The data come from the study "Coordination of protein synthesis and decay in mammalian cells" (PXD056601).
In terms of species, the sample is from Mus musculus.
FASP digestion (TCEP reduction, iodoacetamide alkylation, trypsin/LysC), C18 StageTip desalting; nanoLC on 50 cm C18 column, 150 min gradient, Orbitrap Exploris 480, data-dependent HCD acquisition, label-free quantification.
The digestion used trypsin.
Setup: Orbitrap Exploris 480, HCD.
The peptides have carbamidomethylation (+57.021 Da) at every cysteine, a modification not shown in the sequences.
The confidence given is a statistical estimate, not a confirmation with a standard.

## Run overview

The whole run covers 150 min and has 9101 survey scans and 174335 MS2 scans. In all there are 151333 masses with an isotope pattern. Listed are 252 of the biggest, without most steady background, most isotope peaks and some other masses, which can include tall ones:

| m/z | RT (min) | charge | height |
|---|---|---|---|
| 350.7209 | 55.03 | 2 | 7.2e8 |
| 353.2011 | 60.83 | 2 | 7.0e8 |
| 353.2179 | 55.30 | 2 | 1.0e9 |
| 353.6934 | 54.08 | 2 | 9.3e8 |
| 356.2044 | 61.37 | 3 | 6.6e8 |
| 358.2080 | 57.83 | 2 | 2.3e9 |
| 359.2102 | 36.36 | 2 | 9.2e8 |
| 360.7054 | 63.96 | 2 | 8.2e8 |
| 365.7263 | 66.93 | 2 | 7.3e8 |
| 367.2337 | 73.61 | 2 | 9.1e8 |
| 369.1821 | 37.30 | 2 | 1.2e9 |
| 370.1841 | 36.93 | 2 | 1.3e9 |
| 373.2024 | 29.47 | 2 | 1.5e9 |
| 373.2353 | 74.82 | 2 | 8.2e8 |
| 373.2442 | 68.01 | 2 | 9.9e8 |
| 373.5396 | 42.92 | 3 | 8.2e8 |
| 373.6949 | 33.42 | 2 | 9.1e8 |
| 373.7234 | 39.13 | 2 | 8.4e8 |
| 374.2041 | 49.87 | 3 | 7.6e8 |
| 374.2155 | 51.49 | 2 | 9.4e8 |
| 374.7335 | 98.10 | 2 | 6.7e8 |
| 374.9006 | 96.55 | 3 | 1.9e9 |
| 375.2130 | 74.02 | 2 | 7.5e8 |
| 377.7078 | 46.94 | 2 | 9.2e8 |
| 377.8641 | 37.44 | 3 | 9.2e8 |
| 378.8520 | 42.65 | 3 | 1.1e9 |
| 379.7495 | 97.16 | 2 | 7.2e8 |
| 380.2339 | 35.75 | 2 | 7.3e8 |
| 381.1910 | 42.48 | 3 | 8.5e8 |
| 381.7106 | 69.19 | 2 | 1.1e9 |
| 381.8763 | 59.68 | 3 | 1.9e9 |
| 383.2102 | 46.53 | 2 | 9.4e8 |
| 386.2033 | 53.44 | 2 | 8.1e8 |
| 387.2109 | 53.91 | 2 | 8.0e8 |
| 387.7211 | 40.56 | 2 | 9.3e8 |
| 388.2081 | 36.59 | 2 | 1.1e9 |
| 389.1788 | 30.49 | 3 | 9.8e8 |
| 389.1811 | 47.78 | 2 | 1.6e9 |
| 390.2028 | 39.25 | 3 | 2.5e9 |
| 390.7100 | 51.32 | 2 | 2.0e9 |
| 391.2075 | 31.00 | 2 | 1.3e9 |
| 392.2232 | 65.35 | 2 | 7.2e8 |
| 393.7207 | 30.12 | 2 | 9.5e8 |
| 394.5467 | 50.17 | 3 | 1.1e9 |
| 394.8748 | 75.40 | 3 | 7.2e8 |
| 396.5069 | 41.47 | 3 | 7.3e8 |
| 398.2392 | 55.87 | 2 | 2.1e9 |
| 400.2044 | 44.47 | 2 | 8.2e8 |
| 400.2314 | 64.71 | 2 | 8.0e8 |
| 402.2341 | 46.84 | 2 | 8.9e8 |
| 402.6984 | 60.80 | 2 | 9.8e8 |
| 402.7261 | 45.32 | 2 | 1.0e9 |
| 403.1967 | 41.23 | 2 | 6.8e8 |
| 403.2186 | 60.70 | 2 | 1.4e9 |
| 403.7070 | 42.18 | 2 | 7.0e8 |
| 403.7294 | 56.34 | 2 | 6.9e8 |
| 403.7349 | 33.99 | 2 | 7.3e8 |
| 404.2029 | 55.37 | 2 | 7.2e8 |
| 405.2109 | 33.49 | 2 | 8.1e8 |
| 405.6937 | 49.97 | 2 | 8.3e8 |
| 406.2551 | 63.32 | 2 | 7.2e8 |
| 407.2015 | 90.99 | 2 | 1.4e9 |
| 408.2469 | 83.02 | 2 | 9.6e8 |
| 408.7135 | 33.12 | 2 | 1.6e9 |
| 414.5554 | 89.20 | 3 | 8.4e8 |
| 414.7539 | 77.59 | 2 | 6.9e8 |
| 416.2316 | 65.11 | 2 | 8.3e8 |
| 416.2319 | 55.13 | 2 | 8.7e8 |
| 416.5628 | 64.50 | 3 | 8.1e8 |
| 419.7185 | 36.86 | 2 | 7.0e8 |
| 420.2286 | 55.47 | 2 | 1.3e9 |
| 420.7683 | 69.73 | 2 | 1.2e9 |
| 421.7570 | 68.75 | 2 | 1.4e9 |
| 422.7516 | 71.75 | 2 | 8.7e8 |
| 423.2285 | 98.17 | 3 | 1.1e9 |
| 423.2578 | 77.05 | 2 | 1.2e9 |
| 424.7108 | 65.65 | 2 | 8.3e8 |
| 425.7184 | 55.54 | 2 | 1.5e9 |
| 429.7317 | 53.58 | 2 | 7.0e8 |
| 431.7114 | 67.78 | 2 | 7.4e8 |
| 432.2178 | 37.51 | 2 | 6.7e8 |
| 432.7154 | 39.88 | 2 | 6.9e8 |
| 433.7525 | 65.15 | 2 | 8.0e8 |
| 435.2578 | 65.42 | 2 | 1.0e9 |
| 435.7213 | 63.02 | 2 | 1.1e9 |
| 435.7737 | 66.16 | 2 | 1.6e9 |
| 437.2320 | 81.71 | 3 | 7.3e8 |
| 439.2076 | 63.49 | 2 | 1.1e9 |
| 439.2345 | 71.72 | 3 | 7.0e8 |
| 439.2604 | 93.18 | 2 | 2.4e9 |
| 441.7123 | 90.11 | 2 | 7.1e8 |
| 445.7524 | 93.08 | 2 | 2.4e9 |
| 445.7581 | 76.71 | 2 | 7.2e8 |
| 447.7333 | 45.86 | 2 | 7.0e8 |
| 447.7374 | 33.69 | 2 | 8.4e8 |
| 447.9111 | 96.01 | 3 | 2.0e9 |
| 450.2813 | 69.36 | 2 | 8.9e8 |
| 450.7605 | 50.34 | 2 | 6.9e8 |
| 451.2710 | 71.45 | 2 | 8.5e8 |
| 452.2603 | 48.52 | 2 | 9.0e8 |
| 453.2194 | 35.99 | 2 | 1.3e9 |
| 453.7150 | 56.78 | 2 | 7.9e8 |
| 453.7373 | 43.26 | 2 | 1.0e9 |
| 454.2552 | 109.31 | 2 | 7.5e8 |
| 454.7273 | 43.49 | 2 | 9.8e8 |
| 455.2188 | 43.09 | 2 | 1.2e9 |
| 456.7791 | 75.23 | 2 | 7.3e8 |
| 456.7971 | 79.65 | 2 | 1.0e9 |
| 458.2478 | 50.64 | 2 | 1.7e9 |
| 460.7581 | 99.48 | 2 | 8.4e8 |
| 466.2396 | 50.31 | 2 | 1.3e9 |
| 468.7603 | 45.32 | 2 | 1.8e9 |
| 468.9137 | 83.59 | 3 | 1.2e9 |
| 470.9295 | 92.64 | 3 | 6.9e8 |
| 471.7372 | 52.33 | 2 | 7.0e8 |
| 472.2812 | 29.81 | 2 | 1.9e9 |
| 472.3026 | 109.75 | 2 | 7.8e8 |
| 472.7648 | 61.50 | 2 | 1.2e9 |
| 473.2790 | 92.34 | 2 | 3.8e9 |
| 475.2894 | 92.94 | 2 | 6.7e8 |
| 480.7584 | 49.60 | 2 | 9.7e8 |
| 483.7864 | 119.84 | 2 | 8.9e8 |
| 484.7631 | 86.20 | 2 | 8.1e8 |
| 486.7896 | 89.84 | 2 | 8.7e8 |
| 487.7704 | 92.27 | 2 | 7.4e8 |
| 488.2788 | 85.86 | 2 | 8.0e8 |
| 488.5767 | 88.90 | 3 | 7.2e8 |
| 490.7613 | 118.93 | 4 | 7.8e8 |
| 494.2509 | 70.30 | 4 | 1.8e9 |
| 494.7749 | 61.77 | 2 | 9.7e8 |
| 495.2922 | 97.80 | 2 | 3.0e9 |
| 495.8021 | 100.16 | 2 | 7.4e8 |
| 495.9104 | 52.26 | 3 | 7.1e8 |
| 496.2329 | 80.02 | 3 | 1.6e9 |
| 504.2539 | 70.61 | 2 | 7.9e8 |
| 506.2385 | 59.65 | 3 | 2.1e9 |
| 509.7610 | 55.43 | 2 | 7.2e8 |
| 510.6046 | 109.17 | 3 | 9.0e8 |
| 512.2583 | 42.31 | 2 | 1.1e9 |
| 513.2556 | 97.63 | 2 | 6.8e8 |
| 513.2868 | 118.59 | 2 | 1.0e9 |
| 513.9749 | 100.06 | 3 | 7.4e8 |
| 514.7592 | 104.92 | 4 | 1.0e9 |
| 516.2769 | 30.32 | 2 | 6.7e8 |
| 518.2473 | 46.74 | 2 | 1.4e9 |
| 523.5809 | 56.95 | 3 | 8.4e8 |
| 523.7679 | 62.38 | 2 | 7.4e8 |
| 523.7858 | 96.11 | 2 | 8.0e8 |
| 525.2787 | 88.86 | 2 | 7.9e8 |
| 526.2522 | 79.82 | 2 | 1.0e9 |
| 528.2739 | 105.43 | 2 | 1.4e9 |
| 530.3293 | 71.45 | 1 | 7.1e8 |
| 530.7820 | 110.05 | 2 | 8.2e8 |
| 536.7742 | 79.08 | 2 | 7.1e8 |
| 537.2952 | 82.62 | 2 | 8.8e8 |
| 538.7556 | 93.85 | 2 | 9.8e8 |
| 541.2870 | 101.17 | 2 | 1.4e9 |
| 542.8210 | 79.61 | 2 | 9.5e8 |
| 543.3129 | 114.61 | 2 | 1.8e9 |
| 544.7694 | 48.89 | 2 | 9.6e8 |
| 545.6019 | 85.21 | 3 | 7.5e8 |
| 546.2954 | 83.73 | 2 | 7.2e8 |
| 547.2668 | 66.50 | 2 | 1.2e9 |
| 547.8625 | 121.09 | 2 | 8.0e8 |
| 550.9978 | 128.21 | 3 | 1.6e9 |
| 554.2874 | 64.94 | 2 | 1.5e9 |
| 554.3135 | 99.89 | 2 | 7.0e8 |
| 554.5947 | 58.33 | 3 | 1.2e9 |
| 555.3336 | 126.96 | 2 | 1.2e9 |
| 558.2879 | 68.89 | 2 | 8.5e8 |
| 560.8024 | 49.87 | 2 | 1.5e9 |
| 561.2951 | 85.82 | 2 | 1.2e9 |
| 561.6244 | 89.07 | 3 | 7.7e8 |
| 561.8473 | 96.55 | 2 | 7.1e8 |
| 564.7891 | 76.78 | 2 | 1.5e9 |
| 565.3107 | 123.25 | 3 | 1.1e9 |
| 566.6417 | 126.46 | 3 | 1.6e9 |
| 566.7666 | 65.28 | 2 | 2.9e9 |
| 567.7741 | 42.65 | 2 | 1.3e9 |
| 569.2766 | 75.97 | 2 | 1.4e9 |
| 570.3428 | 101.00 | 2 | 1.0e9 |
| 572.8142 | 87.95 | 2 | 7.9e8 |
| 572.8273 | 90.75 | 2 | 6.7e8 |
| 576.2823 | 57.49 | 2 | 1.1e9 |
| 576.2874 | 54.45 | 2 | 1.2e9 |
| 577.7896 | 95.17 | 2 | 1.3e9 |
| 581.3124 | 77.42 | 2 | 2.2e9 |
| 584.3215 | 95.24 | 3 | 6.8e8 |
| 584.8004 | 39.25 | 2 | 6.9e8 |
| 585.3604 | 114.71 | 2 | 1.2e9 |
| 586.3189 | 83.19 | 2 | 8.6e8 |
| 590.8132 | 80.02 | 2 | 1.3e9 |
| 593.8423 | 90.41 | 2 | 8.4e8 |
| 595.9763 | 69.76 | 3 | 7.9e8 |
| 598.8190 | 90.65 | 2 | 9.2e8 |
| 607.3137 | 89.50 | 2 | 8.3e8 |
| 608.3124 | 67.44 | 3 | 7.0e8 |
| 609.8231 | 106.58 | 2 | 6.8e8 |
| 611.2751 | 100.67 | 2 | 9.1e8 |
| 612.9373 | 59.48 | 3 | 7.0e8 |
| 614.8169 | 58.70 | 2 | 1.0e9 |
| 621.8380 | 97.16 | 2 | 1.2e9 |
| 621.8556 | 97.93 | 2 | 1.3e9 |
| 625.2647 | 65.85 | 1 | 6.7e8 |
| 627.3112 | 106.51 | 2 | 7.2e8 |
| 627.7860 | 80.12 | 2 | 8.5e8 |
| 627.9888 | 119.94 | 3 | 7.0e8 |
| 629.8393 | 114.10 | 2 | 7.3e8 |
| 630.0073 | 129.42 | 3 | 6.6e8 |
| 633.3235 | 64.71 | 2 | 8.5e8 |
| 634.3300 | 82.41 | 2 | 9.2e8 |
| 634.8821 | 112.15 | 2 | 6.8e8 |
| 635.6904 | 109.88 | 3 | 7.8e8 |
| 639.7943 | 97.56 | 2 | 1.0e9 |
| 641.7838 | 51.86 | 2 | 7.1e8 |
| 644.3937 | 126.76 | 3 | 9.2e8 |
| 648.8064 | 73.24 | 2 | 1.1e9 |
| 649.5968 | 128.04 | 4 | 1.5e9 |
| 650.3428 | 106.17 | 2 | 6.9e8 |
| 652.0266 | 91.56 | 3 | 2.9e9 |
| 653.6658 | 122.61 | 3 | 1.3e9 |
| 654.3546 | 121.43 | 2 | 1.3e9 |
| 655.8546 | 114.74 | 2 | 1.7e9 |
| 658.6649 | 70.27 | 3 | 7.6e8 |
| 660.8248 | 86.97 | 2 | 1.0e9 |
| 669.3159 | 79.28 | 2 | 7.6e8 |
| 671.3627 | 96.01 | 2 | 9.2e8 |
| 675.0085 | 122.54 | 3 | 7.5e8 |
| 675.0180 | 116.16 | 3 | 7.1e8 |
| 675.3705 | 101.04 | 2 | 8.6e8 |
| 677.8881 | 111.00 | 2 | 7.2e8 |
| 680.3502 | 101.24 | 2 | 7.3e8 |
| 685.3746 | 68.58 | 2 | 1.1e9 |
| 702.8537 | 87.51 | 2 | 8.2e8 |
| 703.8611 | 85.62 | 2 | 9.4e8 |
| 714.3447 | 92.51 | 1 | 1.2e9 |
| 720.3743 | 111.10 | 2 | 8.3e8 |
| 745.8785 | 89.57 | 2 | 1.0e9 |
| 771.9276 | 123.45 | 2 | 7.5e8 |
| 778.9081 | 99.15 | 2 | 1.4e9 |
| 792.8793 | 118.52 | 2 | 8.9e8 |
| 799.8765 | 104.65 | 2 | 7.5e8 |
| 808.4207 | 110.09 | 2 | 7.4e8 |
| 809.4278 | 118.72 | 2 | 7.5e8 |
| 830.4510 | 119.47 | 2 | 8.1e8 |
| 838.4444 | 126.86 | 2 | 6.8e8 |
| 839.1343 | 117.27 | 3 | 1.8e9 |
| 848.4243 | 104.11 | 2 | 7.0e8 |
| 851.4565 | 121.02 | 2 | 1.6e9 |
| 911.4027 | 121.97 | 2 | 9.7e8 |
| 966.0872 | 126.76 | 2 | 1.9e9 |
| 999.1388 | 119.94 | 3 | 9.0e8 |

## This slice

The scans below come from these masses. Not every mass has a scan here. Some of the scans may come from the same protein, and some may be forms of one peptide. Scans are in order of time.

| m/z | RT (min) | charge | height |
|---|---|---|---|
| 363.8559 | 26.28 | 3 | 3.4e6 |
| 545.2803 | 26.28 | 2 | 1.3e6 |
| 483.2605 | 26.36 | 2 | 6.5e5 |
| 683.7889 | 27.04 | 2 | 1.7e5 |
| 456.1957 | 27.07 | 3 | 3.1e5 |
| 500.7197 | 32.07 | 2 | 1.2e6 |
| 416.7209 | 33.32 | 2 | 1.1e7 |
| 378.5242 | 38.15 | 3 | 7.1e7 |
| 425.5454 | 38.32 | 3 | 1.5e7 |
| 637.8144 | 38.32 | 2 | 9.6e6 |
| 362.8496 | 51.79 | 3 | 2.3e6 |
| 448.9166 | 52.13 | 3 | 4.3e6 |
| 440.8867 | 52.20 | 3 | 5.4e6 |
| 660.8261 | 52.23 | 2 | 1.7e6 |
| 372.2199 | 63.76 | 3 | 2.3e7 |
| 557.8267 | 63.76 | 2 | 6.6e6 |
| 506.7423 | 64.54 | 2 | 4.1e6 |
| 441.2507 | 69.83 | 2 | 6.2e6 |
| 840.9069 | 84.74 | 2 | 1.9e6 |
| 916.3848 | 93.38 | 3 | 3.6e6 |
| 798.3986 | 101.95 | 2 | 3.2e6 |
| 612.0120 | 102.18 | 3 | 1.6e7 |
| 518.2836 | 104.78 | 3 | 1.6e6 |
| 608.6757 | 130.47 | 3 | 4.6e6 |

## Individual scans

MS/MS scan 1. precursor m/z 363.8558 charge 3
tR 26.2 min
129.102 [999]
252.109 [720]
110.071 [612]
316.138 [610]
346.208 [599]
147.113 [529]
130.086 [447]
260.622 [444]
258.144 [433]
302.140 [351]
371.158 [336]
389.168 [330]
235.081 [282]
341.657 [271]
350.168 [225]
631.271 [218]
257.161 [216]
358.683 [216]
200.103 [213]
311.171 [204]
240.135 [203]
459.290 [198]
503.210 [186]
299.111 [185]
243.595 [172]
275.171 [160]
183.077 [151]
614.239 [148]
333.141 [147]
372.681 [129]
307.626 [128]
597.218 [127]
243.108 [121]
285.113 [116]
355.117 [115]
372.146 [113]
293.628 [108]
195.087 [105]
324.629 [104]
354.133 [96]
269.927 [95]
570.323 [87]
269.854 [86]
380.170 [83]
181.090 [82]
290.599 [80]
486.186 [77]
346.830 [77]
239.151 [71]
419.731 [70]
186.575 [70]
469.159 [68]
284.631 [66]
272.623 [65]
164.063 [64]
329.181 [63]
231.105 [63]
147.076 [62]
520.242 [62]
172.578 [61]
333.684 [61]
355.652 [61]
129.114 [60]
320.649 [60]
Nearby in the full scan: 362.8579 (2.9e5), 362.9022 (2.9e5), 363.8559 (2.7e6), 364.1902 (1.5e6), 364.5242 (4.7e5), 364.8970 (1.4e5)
First choice: NHHNQLAQK
Assignment confidence: very high
Other candidates: none found
Source protein: Nuclear migration protein nudC (Nudc, O35685)
Matched peaks: y1-H2O = 129.102, b2 = 252.109, imm(H) = 110.071, b5++ = 316.138, y3 = 346.208, y1 = 147.113, y1-NH3 = 130.086, y2-NH3 = 258.144, b3-H2O = 371.158, b3 = 389.168, b2-NH3 = 235.081, b5 = 631.271, y2-H2O = 257.161, int. AQ = 200.103, y4 = 459.290, b4 = 503.210, b4-NH3++ = 243.595, y2 = 275.171, b5-NH3 = 614.239, b6++ = 372.681, b5-NH3++ = 307.626, b4-H2O++ = 243.108, b3-NH3 = 372.146, b3++ = 195.087, y5-NH3 = 570.323, int. HNQ = 380.170, b4-NH3 = 486.186, y7++ = 419.731, b3-NH3++ = 186.575, y3-NH3 = 329.181

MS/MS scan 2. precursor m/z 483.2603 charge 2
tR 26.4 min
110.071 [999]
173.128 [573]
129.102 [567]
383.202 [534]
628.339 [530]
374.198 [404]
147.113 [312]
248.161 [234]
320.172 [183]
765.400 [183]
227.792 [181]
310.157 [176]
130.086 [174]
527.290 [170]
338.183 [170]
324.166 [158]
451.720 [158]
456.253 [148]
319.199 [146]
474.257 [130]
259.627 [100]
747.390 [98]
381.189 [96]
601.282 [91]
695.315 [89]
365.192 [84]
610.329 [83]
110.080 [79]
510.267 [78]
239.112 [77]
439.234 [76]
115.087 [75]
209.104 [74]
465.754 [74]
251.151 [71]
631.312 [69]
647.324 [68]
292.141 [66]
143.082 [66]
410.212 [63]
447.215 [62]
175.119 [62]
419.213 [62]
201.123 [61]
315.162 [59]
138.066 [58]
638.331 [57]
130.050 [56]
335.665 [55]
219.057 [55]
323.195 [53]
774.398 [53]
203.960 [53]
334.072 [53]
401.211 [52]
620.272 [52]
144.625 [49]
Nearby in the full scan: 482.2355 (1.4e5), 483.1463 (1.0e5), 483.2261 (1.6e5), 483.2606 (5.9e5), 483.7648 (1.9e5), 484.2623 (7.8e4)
First choice: SLHTAHATK
Assignment confidence: very high
Other candidates: none found
Source protein: ATP-dependent (S)-NAD(P)H-hydrate dehydratase (Naxd, Q9CZ42)
Matched peaks: imm(H) = 110.071, a2 = 173.128, y1-H2O = 129.102, y7++ = 383.202, y6 = 628.339, y7-H2O++ = 374.198, y1 = 147.113, y2 = 248.161, b3-H2O = 320.172, y7 = 765.400, y1-NH3 = 130.086, y5 = 527.290, b3 = 338.183, b6++ = 324.166, y4 = 456.253, y3 = 319.199, precursor-H2O++ = 474.257, y7-H2O = 747.390, int. TAHA = 381.189, y6-H2O = 610.329, b5 = 510.267, int. HT = 239.112, b4 = 439.234, int. AH = 209.104, int. LH = 251.151, b6 = 647.324, b8++ = 410.212, b2 = 201.123, b6-H2O++ = 315.162, b8-H2O++ = 401.211

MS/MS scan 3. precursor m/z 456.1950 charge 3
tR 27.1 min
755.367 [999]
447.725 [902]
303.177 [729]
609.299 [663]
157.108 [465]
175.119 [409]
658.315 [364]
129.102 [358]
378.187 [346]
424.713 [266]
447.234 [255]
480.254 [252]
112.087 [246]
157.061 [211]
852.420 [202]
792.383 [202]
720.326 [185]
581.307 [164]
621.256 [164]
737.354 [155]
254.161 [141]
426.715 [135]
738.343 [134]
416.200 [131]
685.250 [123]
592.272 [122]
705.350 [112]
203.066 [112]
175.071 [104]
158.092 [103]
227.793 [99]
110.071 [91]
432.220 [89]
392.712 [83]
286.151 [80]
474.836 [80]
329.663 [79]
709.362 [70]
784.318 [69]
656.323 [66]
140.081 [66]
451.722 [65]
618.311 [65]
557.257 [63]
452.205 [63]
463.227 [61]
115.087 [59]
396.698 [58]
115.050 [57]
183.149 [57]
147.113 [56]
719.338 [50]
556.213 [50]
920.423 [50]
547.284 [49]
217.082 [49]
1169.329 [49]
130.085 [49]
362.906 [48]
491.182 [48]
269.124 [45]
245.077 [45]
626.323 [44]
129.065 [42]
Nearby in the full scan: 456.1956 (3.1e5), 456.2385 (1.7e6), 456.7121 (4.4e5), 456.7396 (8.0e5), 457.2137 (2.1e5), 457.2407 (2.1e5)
First choice: SDDEQSSADKER
Assignment confidence: high
Other candidates: none found
Source protein: Aryl hydrocarbon receptor nuclear translocator (Arnt, P53762)
Matched peaks: y1-H2O = 157.108, y1 = 175.119, imm(R-NH3) = 112.087, y7 = 792.383, y6 = 705.350, b2 = 203.066, a2 = 175.071, y1-NH3 = 158.092, y2-H2O = 286.151, y8-H2O++ = 451.722, y7++ = 396.698, y4 = 547.284
Looks chimeric with: RPPEEQR, 2+, precursor 456.24. Ions: b2 = 254.161, y2 = 303.177, y3 = 432.220, b4 = 480.254, b5 = 609.299, y5 = 658.315, b6 = 737.354, y6 = 755.367

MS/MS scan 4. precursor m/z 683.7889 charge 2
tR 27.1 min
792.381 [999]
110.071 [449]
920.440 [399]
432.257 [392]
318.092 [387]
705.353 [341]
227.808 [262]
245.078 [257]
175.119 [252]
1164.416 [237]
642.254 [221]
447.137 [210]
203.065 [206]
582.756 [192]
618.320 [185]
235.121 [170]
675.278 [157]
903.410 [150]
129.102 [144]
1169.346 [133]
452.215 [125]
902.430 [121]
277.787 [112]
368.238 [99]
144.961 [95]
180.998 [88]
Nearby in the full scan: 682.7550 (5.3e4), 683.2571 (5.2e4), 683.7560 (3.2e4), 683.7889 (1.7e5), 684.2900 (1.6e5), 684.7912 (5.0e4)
The same neutral mass as scan 3, at another charge and at about the same time. Shared peaks include that scan's b2, y1, y6 and y7.
First choice: SDDEQSSADKER
Assignment confidence: very high
Other candidates: none found
Source protein: Aryl hydrocarbon receptor nuclear translocator (Arnt, P53762)
Matched peaks: y7 = 792.381, y8 = 920.440, y3 = 432.257, b3 = 318.092, y6 = 705.353, int. DE = 245.078, y1 = 175.119, b4 = 447.137, b2 = 203.065, y10++ = 582.756, y5 = 618.320, precursor-NH3++ = 675.278, y8-NH3 = 903.410, y8-NH3++ = 452.215, y8-H2O = 902.430

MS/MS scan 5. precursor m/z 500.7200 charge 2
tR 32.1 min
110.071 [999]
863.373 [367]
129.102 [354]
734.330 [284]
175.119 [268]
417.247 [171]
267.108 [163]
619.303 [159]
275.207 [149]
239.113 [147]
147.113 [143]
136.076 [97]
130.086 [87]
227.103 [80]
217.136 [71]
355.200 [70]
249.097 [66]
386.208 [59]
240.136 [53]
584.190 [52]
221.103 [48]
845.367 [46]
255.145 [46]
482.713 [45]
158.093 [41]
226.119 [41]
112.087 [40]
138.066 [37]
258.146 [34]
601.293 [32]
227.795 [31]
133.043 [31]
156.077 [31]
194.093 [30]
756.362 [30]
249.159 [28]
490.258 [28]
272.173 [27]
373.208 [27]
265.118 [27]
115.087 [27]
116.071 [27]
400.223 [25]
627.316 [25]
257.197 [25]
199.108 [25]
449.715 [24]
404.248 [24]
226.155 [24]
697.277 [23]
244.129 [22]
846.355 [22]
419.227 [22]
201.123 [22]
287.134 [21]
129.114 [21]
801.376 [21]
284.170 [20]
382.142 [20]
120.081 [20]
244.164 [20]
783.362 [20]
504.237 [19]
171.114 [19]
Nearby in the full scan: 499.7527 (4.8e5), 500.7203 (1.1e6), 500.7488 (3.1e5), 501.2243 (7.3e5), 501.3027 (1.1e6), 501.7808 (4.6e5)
First choice: HEDSDLER
Assignment confidence: very high
Other candidates: none found
Source protein: Sorting nexin-24 (Snx24, Q9CRB0)
Matched peaks: imm(H) = 110.071, y7 = 863.373, y6 = 734.330, y1 = 175.119, y3 = 417.247, b2 = 267.108, y5 = 619.303, a2 = 239.113, b2-H2O = 249.097, b5 = 584.190, y7-H2O = 845.367, y1-NH3 = 158.093, imm(R-NH3) = 112.087, y5-H2O = 601.293, b6 = 697.277, y2-NH3 = 287.134, imm(R) = 129.114

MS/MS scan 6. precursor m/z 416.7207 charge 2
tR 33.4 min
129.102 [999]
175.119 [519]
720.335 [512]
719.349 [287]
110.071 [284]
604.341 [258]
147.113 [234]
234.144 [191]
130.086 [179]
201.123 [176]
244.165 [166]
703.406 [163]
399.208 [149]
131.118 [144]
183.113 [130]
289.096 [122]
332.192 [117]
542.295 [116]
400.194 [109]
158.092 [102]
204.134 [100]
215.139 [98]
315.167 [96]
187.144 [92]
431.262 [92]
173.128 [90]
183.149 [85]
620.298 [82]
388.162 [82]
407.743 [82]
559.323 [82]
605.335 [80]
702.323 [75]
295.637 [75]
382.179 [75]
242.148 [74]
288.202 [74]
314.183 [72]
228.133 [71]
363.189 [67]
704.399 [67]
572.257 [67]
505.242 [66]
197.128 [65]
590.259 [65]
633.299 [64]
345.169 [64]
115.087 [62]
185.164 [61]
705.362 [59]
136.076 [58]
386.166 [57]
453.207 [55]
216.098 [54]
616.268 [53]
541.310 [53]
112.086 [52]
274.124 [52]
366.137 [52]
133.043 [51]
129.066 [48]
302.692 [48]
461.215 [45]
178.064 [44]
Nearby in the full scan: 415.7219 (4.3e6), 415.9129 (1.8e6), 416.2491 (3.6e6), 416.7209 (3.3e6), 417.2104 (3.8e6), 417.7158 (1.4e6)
First choice: ICQVQGK
Assignment confidence: very high
Other candidates: none found
Source protein: Serine/threonine-protein phosphatase 4 regulatory subunit 3A (Ppp4r3a, Q6P2K6) (or a close relative)
Matched peaks: y1-H2O = 129.102, y6 = 719.349, y1 = 147.113, y1-NH3 = 130.086, y3 = 332.192, y5-NH3 = 542.295, y2 = 204.134, y3-NH3 = 315.167, y4 = 431.262, y5 = 559.323, y6-NH3 = 702.323, y3-H2O = 314.183, b2 = 274.124, imm(C(cam)) = 133.043

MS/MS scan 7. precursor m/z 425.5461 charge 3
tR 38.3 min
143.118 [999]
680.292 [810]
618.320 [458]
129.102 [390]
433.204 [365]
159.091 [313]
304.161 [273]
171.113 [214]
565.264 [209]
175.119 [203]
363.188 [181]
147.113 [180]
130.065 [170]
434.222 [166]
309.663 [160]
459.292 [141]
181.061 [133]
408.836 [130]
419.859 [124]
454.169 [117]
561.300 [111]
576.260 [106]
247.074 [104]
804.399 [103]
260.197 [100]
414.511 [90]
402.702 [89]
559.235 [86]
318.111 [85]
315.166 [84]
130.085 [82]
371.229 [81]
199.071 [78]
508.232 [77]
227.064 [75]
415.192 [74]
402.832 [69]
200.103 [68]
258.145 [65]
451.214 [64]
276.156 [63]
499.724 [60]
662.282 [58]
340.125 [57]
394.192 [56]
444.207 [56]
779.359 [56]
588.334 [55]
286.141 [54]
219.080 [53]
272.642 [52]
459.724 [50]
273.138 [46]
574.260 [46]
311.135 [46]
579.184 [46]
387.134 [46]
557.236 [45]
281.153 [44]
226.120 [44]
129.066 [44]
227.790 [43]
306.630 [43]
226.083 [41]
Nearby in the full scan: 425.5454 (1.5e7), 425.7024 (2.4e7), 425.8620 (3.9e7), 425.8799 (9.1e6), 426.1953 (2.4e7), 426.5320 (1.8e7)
First choice: KDAEDQEAQLK
Assignment confidence: high
Other candidates: none found
Source protein: Nuclear migration protein nudC (Nudc, O35685)
Matched peaks: y1-H2O = 129.102, y1 = 147.113, y4 = 459.292, y2 = 260.197, b5 = 559.235, b3 = 315.166, y1-NH3 = 130.085, y3-NH3 = 371.229, b4 = 444.207, y5 = 588.334, b2-H2O = 226.120
Looks chimeric with: QDNNWGKEER, 3+, precursor 425.86. Ions: y1 = 175.119, y2 = 304.161, y3 = 433.204, y4 = 561.300, y5 = 618.320, y6 = 804.399

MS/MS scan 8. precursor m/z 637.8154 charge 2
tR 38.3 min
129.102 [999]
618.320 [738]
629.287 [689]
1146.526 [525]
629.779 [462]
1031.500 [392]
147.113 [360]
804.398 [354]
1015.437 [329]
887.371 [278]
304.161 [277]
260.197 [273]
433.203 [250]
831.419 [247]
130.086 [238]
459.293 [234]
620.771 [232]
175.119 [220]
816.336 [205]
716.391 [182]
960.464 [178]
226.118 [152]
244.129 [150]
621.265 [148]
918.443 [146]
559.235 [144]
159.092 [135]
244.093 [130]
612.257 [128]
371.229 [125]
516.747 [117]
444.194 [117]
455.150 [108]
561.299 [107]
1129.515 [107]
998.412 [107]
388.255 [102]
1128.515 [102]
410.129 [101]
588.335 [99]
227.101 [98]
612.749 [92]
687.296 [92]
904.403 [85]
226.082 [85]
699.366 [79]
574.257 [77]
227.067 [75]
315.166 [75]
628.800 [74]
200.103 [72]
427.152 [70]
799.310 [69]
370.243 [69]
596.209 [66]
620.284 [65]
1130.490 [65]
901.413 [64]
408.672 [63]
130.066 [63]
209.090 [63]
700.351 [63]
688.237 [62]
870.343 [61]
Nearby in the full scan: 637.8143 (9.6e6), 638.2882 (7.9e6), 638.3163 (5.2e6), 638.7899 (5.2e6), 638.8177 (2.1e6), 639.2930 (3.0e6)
The same neutral mass as scan 7, at another charge and at about the same time. The peaks in common include scan 7's b3, b5, y1, y2, y4 and y5.
First choice: KDAEDQEAQLK
Assignment confidence: very high
Other candidates: none found
Source protein: Nuclear migration protein nudC (Nudc, O35685)
Matched peaks: y1-H2O = 129.102, y10 = 1146.526, y9 = 1031.500, y1 = 147.113, b9 = 1015.437, b8 = 887.371, y2 = 260.197, y7 = 831.419, y1-NH3 = 130.086, y4 = 459.293, b7 = 816.336, y6 = 716.391, y8 = 960.464, b2-H2O = 226.118, b2 = 244.129, b5 = 559.235, y3-NH3 = 371.229, b8++ = 444.194, b10 13C = 1129.515, b9-NH3 = 998.412, y3 = 388.255, b10 = 1128.515, y5 = 588.335, b2-NH3 = 227.101, b6 = 687.296, y6-NH3 = 699.366, b3 = 315.166, int. AQ = 200.103, b7-NH3 = 799.310, y3-H2O = 370.243, b7++ = 408.672, b8-NH3 = 870.343
Looks chimeric with: QDNNWGKEER, 2+, precursor 638.29. Ions: y1 = 175.119, b2 = 244.093, y2 = 304.161, y3 = 433.203, y4 = 561.299, y5 = 618.320, y6 = 804.398, y7 = 918.443

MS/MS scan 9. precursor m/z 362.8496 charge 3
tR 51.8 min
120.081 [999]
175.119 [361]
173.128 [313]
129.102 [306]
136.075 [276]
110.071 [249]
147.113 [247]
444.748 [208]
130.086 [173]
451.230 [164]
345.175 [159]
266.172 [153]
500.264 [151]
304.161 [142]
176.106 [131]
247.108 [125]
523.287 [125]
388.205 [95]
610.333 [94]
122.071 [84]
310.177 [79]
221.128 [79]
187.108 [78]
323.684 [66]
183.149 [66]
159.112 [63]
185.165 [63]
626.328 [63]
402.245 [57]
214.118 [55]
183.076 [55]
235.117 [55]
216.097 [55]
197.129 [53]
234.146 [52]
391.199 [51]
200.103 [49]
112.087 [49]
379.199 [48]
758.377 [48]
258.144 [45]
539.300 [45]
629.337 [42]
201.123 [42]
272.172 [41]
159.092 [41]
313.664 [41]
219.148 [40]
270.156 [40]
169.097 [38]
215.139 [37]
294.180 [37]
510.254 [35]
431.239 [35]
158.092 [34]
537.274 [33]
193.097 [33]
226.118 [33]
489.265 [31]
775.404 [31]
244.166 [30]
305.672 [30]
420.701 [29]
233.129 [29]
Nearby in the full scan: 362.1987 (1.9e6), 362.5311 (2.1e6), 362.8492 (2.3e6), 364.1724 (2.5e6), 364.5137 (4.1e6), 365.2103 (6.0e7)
First choice: FVDDAHNLR
Assignment confidence: very high
Other candidates: none found
Source protein: 52 kDa repressor of the inhibitor of the protein kinase (Thap12, Q9CUX1)
Matched peaks: imm(F) = 120.081, y1 = 175.119, imm(H) = 110.071, y3 = 402.245, imm(R-NH3) = 112.087, y4 = 539.300, a2 = 219.148, y4++ = 270.156, y1-NH3 = 158.092, y5++ = 305.672, y7++ = 420.701

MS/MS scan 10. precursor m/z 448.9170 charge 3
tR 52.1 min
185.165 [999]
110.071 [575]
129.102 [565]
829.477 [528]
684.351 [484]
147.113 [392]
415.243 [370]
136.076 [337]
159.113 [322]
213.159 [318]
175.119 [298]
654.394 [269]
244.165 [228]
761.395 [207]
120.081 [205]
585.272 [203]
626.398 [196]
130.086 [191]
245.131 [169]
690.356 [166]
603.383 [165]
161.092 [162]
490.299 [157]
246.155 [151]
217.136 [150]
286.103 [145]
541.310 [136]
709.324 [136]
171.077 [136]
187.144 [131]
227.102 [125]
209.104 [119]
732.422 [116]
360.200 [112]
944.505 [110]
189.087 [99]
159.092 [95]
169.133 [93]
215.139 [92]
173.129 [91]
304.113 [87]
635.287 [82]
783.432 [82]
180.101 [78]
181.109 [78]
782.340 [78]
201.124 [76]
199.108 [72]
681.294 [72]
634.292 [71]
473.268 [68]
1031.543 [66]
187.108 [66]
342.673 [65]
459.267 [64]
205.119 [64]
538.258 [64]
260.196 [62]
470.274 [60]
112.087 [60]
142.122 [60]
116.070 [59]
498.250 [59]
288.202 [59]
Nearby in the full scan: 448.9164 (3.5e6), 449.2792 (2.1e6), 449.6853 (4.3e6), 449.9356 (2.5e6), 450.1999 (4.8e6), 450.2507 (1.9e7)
First choice: LVTSDPEINTKK
Assignment confidence: very high
Other candidates: none found
Source protein: Nuclear migration protein nudC (Nudc, O35685)
Matched peaks: a2 = 185.165, y1-H2O = 129.102, y7 = 829.477, y1 = 147.113, y7++ = 415.243, b2 = 213.159, y1-NH3 = 130.086, y5 = 603.383, y4 = 490.299, int. TSD-H2O = 286.103, y6 = 732.422, y8 = 944.505, int. TSD = 304.113, y4-NH3 = 473.268, y9 = 1031.543

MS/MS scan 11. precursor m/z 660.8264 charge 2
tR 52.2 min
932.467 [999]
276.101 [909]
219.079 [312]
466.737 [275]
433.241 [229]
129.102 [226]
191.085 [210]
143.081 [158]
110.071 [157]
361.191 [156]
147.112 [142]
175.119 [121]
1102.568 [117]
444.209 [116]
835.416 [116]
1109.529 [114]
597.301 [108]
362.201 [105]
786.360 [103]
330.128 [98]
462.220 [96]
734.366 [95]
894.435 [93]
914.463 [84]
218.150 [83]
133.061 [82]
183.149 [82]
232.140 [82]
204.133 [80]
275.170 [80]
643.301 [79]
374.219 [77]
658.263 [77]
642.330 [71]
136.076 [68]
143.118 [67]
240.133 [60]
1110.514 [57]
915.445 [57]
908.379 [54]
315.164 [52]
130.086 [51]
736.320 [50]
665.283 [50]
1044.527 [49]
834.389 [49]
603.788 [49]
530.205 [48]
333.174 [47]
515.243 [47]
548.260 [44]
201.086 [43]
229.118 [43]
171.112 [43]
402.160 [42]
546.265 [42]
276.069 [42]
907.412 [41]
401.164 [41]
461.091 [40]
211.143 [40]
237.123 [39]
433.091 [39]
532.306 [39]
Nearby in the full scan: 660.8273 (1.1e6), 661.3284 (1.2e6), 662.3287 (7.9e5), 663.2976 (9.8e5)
First choice: SMGLPTSDEQKK
Assignment confidence: very high
Other candidates: none found
Source protein: Nuclear migration protein nudC (Nudc, O35685)
Matched peaks: y8 = 932.467, b3 = 276.101, b2 = 219.079, y8++ = 466.737, y1-H2O = 129.102, a2 = 191.085, y1 = 147.112, y10 = 1102.568, y7 = 835.416, y6 = 734.366, y8-H2O = 914.463, int. LP-CO = 183.149, int. PTSDEQ = 658.263, int. GL-CO = 143.118, y8-NH3 = 915.445, y1-NH3 = 130.086, int. PTSDE = 530.205, int. GL = 171.112, int. PTSD = 401.164, int. LP = 211.143, y4 = 532.306

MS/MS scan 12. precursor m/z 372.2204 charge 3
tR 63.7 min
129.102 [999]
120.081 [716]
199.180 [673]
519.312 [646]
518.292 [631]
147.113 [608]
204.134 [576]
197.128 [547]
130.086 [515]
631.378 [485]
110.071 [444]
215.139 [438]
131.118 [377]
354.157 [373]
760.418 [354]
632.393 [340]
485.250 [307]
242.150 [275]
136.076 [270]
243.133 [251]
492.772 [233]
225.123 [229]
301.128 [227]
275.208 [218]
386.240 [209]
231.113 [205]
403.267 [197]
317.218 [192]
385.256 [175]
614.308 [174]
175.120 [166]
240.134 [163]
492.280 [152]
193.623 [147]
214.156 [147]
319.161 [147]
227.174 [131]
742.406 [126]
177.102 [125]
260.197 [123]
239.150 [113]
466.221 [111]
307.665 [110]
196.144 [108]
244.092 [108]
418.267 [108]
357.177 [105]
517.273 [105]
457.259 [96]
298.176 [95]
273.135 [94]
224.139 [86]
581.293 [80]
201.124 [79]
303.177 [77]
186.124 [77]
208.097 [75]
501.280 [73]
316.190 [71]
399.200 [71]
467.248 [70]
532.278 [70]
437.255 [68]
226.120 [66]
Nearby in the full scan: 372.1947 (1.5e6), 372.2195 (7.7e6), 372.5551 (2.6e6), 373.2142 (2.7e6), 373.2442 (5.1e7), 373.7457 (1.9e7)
First choice: LQLEIDQKK
Assignment confidence: very high
Other candidates: none found
Source protein: Nuclear migration protein nudC (Nudc, O35685)
Matched peaks: y1-H2O = 129.102, y4 = 518.292, y1 = 147.113, y1-NH3 = 130.086, y5 = 631.378, y6 = 760.418, b2 = 242.150, y8-NH3++ = 492.772, b2-NH3 = 225.123, y2 = 275.208, y3-NH3 = 386.240, y3 = 403.267, y3-H2O = 385.256, y8-H2O++ = 492.280, y3-NH3++ = 193.623, a2 = 214.156, y6-H2O = 742.406, int. IDQ = 357.177, b2-H2O = 224.139, y8++ = 501.280, y5++ = 316.190, b4-NH3 = 467.248, y7++ = 437.255

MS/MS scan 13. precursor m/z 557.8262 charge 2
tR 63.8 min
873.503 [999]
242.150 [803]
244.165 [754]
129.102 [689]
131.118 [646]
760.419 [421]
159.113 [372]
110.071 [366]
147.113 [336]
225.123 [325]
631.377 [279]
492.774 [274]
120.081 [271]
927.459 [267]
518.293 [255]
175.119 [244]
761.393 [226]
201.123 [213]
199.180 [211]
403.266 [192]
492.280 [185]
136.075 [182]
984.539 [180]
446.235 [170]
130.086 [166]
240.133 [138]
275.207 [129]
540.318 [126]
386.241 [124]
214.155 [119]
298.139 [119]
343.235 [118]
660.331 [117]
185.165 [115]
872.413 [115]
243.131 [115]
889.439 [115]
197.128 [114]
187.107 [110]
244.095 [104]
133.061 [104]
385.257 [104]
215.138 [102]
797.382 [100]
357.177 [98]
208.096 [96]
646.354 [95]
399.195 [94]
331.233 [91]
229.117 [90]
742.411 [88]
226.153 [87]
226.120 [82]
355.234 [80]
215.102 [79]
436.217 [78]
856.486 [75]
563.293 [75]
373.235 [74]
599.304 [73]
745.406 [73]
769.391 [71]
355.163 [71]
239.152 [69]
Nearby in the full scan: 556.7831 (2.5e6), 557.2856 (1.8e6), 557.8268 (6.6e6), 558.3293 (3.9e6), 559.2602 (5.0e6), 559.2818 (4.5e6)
Same neutral mass as scan 12, at another charge and at about the same time. Recurring here: scan 12's b2, y1, y2, y3, y4, y5 and y6.
First choice: LQLEIDQKK
Assignment confidence: very high
Other candidates: none found
Source protein: Nuclear migration protein nudC (Nudc, O35685)
Matched peaks: y7 = 873.503, b2 = 242.150, y1-H2O = 129.102, y6 = 760.419, y1 = 147.113, b2-NH3 = 225.123, y5 = 631.377, y8-NH3++ = 492.774, y4 = 518.293, y3 = 403.266, y8-H2O++ = 492.280, y8-NH3 = 984.539, y1-NH3 = 130.086, y2 = 275.207, y3-NH3 = 386.241, a2 = 214.155, y3-H2O = 385.257, int. IDQ = 357.177, y6-H2O = 742.411, b3 = 355.234

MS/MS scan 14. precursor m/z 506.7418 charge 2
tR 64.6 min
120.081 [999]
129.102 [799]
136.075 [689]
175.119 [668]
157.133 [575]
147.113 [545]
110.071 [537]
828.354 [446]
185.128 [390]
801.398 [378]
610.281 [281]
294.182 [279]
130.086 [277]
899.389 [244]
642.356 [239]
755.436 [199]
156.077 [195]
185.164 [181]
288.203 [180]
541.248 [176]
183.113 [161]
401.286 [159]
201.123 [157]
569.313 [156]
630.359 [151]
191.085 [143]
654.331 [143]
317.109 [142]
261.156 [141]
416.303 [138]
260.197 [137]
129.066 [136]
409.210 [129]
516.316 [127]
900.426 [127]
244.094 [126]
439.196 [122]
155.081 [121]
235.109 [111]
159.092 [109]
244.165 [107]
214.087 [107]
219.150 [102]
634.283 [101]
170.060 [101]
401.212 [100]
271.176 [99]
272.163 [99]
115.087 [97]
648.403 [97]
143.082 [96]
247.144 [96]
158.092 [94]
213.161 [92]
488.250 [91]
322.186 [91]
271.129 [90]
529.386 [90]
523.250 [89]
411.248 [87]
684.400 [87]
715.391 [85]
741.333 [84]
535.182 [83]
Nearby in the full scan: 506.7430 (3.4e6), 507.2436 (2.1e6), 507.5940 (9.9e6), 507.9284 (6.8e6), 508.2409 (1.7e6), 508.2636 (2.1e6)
First choice: LASMSNDFK
Assignment confidence: very high
Other candidates: none found
Source protein: Syntaxin-5 (Stx5, Q8K1E0)
Matched peaks: imm(F) = 120.081, y1-H2O = 129.102, a2 = 157.133, y1 = 147.113, y7 = 828.354, b2 = 185.128, y5 = 610.281, y2 = 294.182, y1-NH3 = 130.086, y8 = 899.389, int. SND = 317.109, y3 = 409.210, a3 = 244.165, b3 = 272.163, y4 = 523.250, y6 = 741.333

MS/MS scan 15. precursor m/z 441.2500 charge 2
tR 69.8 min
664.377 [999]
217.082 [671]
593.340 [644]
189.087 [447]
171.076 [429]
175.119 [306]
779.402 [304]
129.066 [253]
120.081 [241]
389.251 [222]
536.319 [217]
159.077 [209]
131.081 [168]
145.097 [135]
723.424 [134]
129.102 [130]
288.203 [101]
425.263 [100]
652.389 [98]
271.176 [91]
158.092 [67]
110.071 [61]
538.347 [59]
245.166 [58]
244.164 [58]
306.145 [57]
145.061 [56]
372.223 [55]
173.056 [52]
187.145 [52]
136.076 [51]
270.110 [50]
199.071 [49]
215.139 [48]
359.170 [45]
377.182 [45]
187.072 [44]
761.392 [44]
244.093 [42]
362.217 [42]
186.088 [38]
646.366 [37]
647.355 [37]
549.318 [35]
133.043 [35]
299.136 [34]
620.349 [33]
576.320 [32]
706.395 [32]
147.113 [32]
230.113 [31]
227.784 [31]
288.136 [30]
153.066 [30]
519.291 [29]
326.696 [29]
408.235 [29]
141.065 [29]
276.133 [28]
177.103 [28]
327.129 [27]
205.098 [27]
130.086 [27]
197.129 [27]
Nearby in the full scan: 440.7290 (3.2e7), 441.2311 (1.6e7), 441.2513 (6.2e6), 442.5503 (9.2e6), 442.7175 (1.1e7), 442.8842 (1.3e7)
First choice: unidentified
Part of the spectrum fits: TDAGFTLR, 2+, precursor 440.73. Ions: y1 = 175.119, b2 = 217.082, y2 = 288.203, y3 = 389.251, y4 = 536.319, y5 = 593.340, y6 = 664.377, y7 = 779.402

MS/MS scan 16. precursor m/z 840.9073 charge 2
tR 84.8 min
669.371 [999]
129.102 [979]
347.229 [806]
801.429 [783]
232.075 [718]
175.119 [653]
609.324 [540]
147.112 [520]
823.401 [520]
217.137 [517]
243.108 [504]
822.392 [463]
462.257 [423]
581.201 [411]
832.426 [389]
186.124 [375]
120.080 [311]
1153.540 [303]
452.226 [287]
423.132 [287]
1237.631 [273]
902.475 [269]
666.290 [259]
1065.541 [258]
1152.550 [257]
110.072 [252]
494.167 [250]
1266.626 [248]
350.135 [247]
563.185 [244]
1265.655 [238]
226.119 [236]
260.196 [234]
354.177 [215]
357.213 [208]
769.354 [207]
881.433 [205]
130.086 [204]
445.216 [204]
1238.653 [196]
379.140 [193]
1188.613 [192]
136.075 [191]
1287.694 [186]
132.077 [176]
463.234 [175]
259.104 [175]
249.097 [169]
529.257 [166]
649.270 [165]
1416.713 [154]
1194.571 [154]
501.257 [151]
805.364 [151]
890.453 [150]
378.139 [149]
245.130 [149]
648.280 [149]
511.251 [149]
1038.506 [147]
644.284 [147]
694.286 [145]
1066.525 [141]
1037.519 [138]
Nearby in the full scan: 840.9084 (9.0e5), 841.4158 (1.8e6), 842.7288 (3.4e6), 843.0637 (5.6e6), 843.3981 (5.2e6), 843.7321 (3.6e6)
First choice: MINQEYTPQIQGMK
Assignment confidence: very high
Other candidates: none found
Source protein: Tripartite motif-containing protein 59 (Trim59, Q922Y2)
Matched peaks: y1-H2O = 129.102, y7 = 801.429, y1 = 147.112, a2 = 217.137, y8 = 902.475, y9 = 1065.541, y1-NH3 = 130.086, imm(Y) = 136.075, y4 = 463.234, y10 = 1194.571, b2 = 245.130
Looks chimeric with: DDGKLDFSAVENGSVK, 2+, precursor 840.91. Ions: b5 = 529.257, b6 = 644.284, y9 = 890.453, y10 = 1037.519, y11 = 1152.550

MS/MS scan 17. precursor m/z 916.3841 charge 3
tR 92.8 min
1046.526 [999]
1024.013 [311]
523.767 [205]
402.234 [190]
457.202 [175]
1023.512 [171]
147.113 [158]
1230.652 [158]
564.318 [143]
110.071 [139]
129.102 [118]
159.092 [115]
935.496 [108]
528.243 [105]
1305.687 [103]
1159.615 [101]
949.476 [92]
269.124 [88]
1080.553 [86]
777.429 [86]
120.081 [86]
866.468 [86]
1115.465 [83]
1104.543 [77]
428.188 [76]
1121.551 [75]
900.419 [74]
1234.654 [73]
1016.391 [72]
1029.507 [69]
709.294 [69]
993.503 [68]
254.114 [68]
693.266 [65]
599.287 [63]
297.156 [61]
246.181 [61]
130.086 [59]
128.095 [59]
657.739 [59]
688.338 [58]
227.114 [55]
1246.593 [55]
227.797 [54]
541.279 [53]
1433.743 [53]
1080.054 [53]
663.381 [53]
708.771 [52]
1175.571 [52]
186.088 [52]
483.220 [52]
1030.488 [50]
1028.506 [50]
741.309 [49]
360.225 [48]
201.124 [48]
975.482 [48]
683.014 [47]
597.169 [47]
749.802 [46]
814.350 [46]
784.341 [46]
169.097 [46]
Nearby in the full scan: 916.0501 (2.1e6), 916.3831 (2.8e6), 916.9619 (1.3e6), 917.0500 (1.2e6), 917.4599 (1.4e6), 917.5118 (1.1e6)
First choice: unknown

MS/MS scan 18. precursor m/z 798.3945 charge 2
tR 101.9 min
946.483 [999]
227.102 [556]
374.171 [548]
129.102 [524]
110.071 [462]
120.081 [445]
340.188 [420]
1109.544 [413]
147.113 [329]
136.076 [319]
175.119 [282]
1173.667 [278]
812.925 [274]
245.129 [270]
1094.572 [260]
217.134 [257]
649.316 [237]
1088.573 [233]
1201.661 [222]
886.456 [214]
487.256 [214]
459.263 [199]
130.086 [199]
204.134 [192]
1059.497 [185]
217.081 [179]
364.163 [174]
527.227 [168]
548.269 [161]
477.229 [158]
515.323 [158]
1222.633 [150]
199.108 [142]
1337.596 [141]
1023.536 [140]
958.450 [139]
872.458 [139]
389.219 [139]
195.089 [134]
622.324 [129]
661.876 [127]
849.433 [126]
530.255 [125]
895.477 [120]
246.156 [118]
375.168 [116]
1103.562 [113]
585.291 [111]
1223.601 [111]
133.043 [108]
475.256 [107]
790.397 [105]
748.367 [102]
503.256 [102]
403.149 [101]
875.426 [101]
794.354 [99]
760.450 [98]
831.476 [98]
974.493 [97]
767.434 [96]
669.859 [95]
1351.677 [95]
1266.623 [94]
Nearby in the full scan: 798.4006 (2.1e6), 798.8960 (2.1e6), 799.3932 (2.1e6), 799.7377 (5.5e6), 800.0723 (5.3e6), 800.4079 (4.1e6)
First choice: FPEIYPSITADQSK
Assignment confidence: high
Other candidates: none found
Source protein: Aryl hydrocarbon receptor nuclear translocator (Arnt, P53762)
Matched peaks: y9 = 946.483, b3 = 374.171, y1-H2O = 129.102, imm(F) = 120.081, int. PEI = 340.188, y10 = 1109.544, y1 = 147.113, imm(Y) = 136.076, b2 = 245.129, a2 = 217.134, y6 = 649.316, b4 = 487.256, a4 = 459.263, y1-NH3 = 130.086, y5 = 548.269, y4 = 477.229, y11 = 1222.633, y8 = 849.433, y5-H2O = 530.255, int. PSITAD = 585.291, y12 = 1351.677

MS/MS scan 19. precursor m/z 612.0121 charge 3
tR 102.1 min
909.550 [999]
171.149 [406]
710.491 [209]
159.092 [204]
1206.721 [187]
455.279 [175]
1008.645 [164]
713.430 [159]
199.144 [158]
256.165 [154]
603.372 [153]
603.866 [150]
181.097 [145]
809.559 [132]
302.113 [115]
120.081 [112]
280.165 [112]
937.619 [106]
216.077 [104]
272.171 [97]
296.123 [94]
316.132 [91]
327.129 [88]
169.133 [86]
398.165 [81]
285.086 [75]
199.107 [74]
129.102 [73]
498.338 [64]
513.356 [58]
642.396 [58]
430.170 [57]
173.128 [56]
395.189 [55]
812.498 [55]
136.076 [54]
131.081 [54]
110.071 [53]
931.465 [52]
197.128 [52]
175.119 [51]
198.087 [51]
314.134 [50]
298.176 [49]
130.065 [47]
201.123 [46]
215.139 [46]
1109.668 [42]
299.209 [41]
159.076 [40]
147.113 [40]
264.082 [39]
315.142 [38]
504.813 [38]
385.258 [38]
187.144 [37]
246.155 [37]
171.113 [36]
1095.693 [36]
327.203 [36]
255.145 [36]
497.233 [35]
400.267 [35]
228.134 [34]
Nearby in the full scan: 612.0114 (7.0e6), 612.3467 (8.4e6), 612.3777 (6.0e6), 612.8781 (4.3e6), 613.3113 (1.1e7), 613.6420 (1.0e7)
First choice: VVGAWDPTVPVAEIKPR
Assignment confidence: very high
Other candidates: none found
Source protein: Glutathione peroxidase 7 (Gpx7, Q99LJ6)
Matched peaks: y8 = 909.550, a2 = 171.149, imm(W) = 159.092, y11 = 1206.721, y8++ = 455.279, y6 = 713.430, b2 = 199.144, b3 = 256.165, y11++ = 603.866, int. PT-H2O = 181.097, int. WD = 302.113, int. PTV-H2O = 280.165, y2 = 272.171, int. DPT-H2O = 296.123, int. VP-CO = 169.133, int. PT = 199.107, y4 = 513.356, y5 = 642.396, int. GAWD = 430.170, int. TV-CO = 173.128, y7 = 812.498, int. VP = 197.128, y1 = 175.119, int. DPT = 314.134, int. PTV = 298.176, int. TV = 201.123, y10 = 1109.668, a4 = 299.209, y9++ = 504.813, int. VA = 171.113, b4 = 327.203, y2-NH3 = 255.145, y3 = 400.267, int. VGA = 228.134
Looks chimeric with: QSAGAVVIILPR, 2+, precursor 612.38. Ions: y3 = 385.258, y4 = 498.338, y6 = 710.491, y7 = 809.559, y9 = 937.619, y11 = 1095.693

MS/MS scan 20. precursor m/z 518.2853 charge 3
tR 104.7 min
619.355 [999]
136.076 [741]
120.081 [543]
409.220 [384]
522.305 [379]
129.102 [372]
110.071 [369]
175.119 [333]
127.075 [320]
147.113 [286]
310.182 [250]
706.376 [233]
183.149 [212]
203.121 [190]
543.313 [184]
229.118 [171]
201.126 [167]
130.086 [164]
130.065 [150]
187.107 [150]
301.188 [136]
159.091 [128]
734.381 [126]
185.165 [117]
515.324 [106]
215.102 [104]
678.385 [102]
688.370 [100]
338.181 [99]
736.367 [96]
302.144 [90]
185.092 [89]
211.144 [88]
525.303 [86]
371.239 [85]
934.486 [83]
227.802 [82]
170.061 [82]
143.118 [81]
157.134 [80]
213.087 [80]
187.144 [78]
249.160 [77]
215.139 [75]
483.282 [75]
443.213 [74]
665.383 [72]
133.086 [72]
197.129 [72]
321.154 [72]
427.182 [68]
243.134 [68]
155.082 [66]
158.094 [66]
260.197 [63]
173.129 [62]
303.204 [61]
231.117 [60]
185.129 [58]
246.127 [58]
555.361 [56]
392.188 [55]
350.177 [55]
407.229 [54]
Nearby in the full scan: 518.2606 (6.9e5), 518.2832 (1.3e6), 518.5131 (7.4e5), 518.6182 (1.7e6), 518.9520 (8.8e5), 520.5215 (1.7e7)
First choice: KLDSVYLDPLAYR
Assignment confidence: very high
Other candidates: none found
Source protein: Gasdermin-E (Gsdme, Q9Z2D3)
Matched peaks: y5 = 619.355, imm(Y) = 136.076, y3 = 409.220, y4 = 522.305, y1 = 175.119, y5++ = 310.182, b6 = 706.376, int. PL-CO = 183.149, b5 = 543.313, int. LD = 229.118, int. SV = 187.107, y6 = 734.381, a6 = 678.385, b6-H2O = 688.370, y2 = 338.181, int. DP-CO = 185.092, int. PL = 211.144, b5-H2O = 525.303, b8 = 934.486, int. LA-CO = 157.134, int. DP = 213.087, y2-NH3 = 321.154, y1-NH3 = 158.094, int. LA = 185.129, y3-NH3 = 392.188

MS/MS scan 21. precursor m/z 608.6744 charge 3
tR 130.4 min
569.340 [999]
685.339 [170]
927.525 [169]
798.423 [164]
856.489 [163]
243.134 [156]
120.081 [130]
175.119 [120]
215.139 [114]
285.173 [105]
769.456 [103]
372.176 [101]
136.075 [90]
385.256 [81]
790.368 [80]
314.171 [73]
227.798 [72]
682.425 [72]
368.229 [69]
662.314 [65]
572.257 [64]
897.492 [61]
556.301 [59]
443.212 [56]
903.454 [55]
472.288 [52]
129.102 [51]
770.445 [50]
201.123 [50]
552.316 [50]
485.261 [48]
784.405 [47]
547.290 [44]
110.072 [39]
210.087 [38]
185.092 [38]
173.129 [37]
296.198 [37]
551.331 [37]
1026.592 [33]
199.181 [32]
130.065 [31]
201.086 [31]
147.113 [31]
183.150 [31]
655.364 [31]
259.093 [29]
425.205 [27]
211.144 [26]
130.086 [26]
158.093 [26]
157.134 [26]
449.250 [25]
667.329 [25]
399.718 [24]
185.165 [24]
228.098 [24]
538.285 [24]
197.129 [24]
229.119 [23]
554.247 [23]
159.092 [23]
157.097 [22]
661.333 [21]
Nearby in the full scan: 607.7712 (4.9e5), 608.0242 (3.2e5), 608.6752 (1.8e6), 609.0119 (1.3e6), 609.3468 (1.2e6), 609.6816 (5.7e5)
First choice: LEEIAELVASSLPSPLR
Assignment confidence: very high
Other candidates: none found
Source protein: Serine/threonine-protein phosphatase 4 regulatory subunit 3A (Ppp4r3a, Q6P2K6)
Matched peaks: y5 = 569.340, b6 = 685.339, y9 = 927.525, b7 = 798.423, y8 = 856.489, b2 = 243.134, y1 = 175.119, a2 = 215.139, y5++ = 285.173, y7 = 769.456, b3 = 372.176, y3 = 385.256, int. EIA = 314.171, y6 = 682.425, y3-NH3 = 368.229, b8 = 897.492, b5 = 556.301, int. EEIA = 443.212, y4 = 472.288, int. SL = 201.123, y5-NH3 = 552.316, b4 = 485.261, int. PS = 185.092, int. SL-CO = 173.129, y5-H2O = 551.331, y10 = 1026.592, int. AE = 201.086, int. LP-CO = 183.150, int. EE = 259.093, int. LP = 211.144, y1-NH3 = 158.093, b6-H2O = 667.329, b5-H2O = 538.285, int. PS-CO = 157.097

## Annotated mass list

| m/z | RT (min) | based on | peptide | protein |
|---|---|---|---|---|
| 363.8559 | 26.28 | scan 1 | NHHNQLAQK | Nudc |
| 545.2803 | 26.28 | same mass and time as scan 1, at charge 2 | NHHNQLAQK | Nudc |
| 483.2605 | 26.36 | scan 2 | SLHTAHATK | Naxd |
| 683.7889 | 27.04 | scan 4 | SDDEQSSADKER | Arnt |
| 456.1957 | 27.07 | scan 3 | SDDEQSSADKER | Arnt |
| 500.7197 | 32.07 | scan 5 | HEDSDLER | Snx24 |
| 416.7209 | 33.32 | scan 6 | ICQVQGK | Ppp4r3a (or a close relative) |
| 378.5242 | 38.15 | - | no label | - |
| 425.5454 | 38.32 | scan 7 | KDAEDQEAQLK | Nudc |
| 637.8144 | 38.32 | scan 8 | KDAEDQEAQLK | Nudc |
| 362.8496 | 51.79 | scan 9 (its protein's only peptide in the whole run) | FVDDAHNLR | Thap12 (rests on one peptide) |
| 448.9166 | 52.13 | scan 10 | LVTSDPEINTKK | Nudc |
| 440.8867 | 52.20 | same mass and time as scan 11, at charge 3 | SMGLPTSDEQKK | Nudc |
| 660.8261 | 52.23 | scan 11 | SMGLPTSDEQKK | Nudc |
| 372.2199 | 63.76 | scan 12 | LQLEIDQKK | Nudc |
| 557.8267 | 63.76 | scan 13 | LQLEIDQKK | Nudc |
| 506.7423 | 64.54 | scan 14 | LASMSNDFK | Stx5 |
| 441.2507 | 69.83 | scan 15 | no label | - |
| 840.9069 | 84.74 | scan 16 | MINQEYTPQIQGMK | Trim59 |
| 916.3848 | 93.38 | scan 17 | no label | - |
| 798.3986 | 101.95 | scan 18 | FPEIYPSITADQSK | Arnt |
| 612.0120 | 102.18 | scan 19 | VVGAWDPTVPVAEIKPR | Gpx7 |
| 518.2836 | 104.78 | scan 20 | KLDSVYLDPLAYR | Gsdme |
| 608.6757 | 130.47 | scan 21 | LEEIAELVASSLPSPLR | Ppp4r3a |

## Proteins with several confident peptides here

- Scans 1, 7, 8, 10, 11, 12 and 13: 5 peptides of Nuclear migration protein nudC (Nudc, O35685). These scans cover residues 60-68, 115-133, 258-269 and 299-310 of its 332 residues.
- Scans 3, 4 and 18: 2 peptides of Aryl hydrocarbon receptor nuclear translocator (Arnt, P53762). These scans cover residues 77-88 and 559-572 of its 791 residues.
- Scans 6 and 21: 2 peptides of Serine/threonine-protein phosphatase 4 regulatory subunit 3A (Ppp4r3a, Q6P2K6). These scans cover residues 97-103 and 140-156 of its 820 residues. 1 of the peptides could also come from a close relative.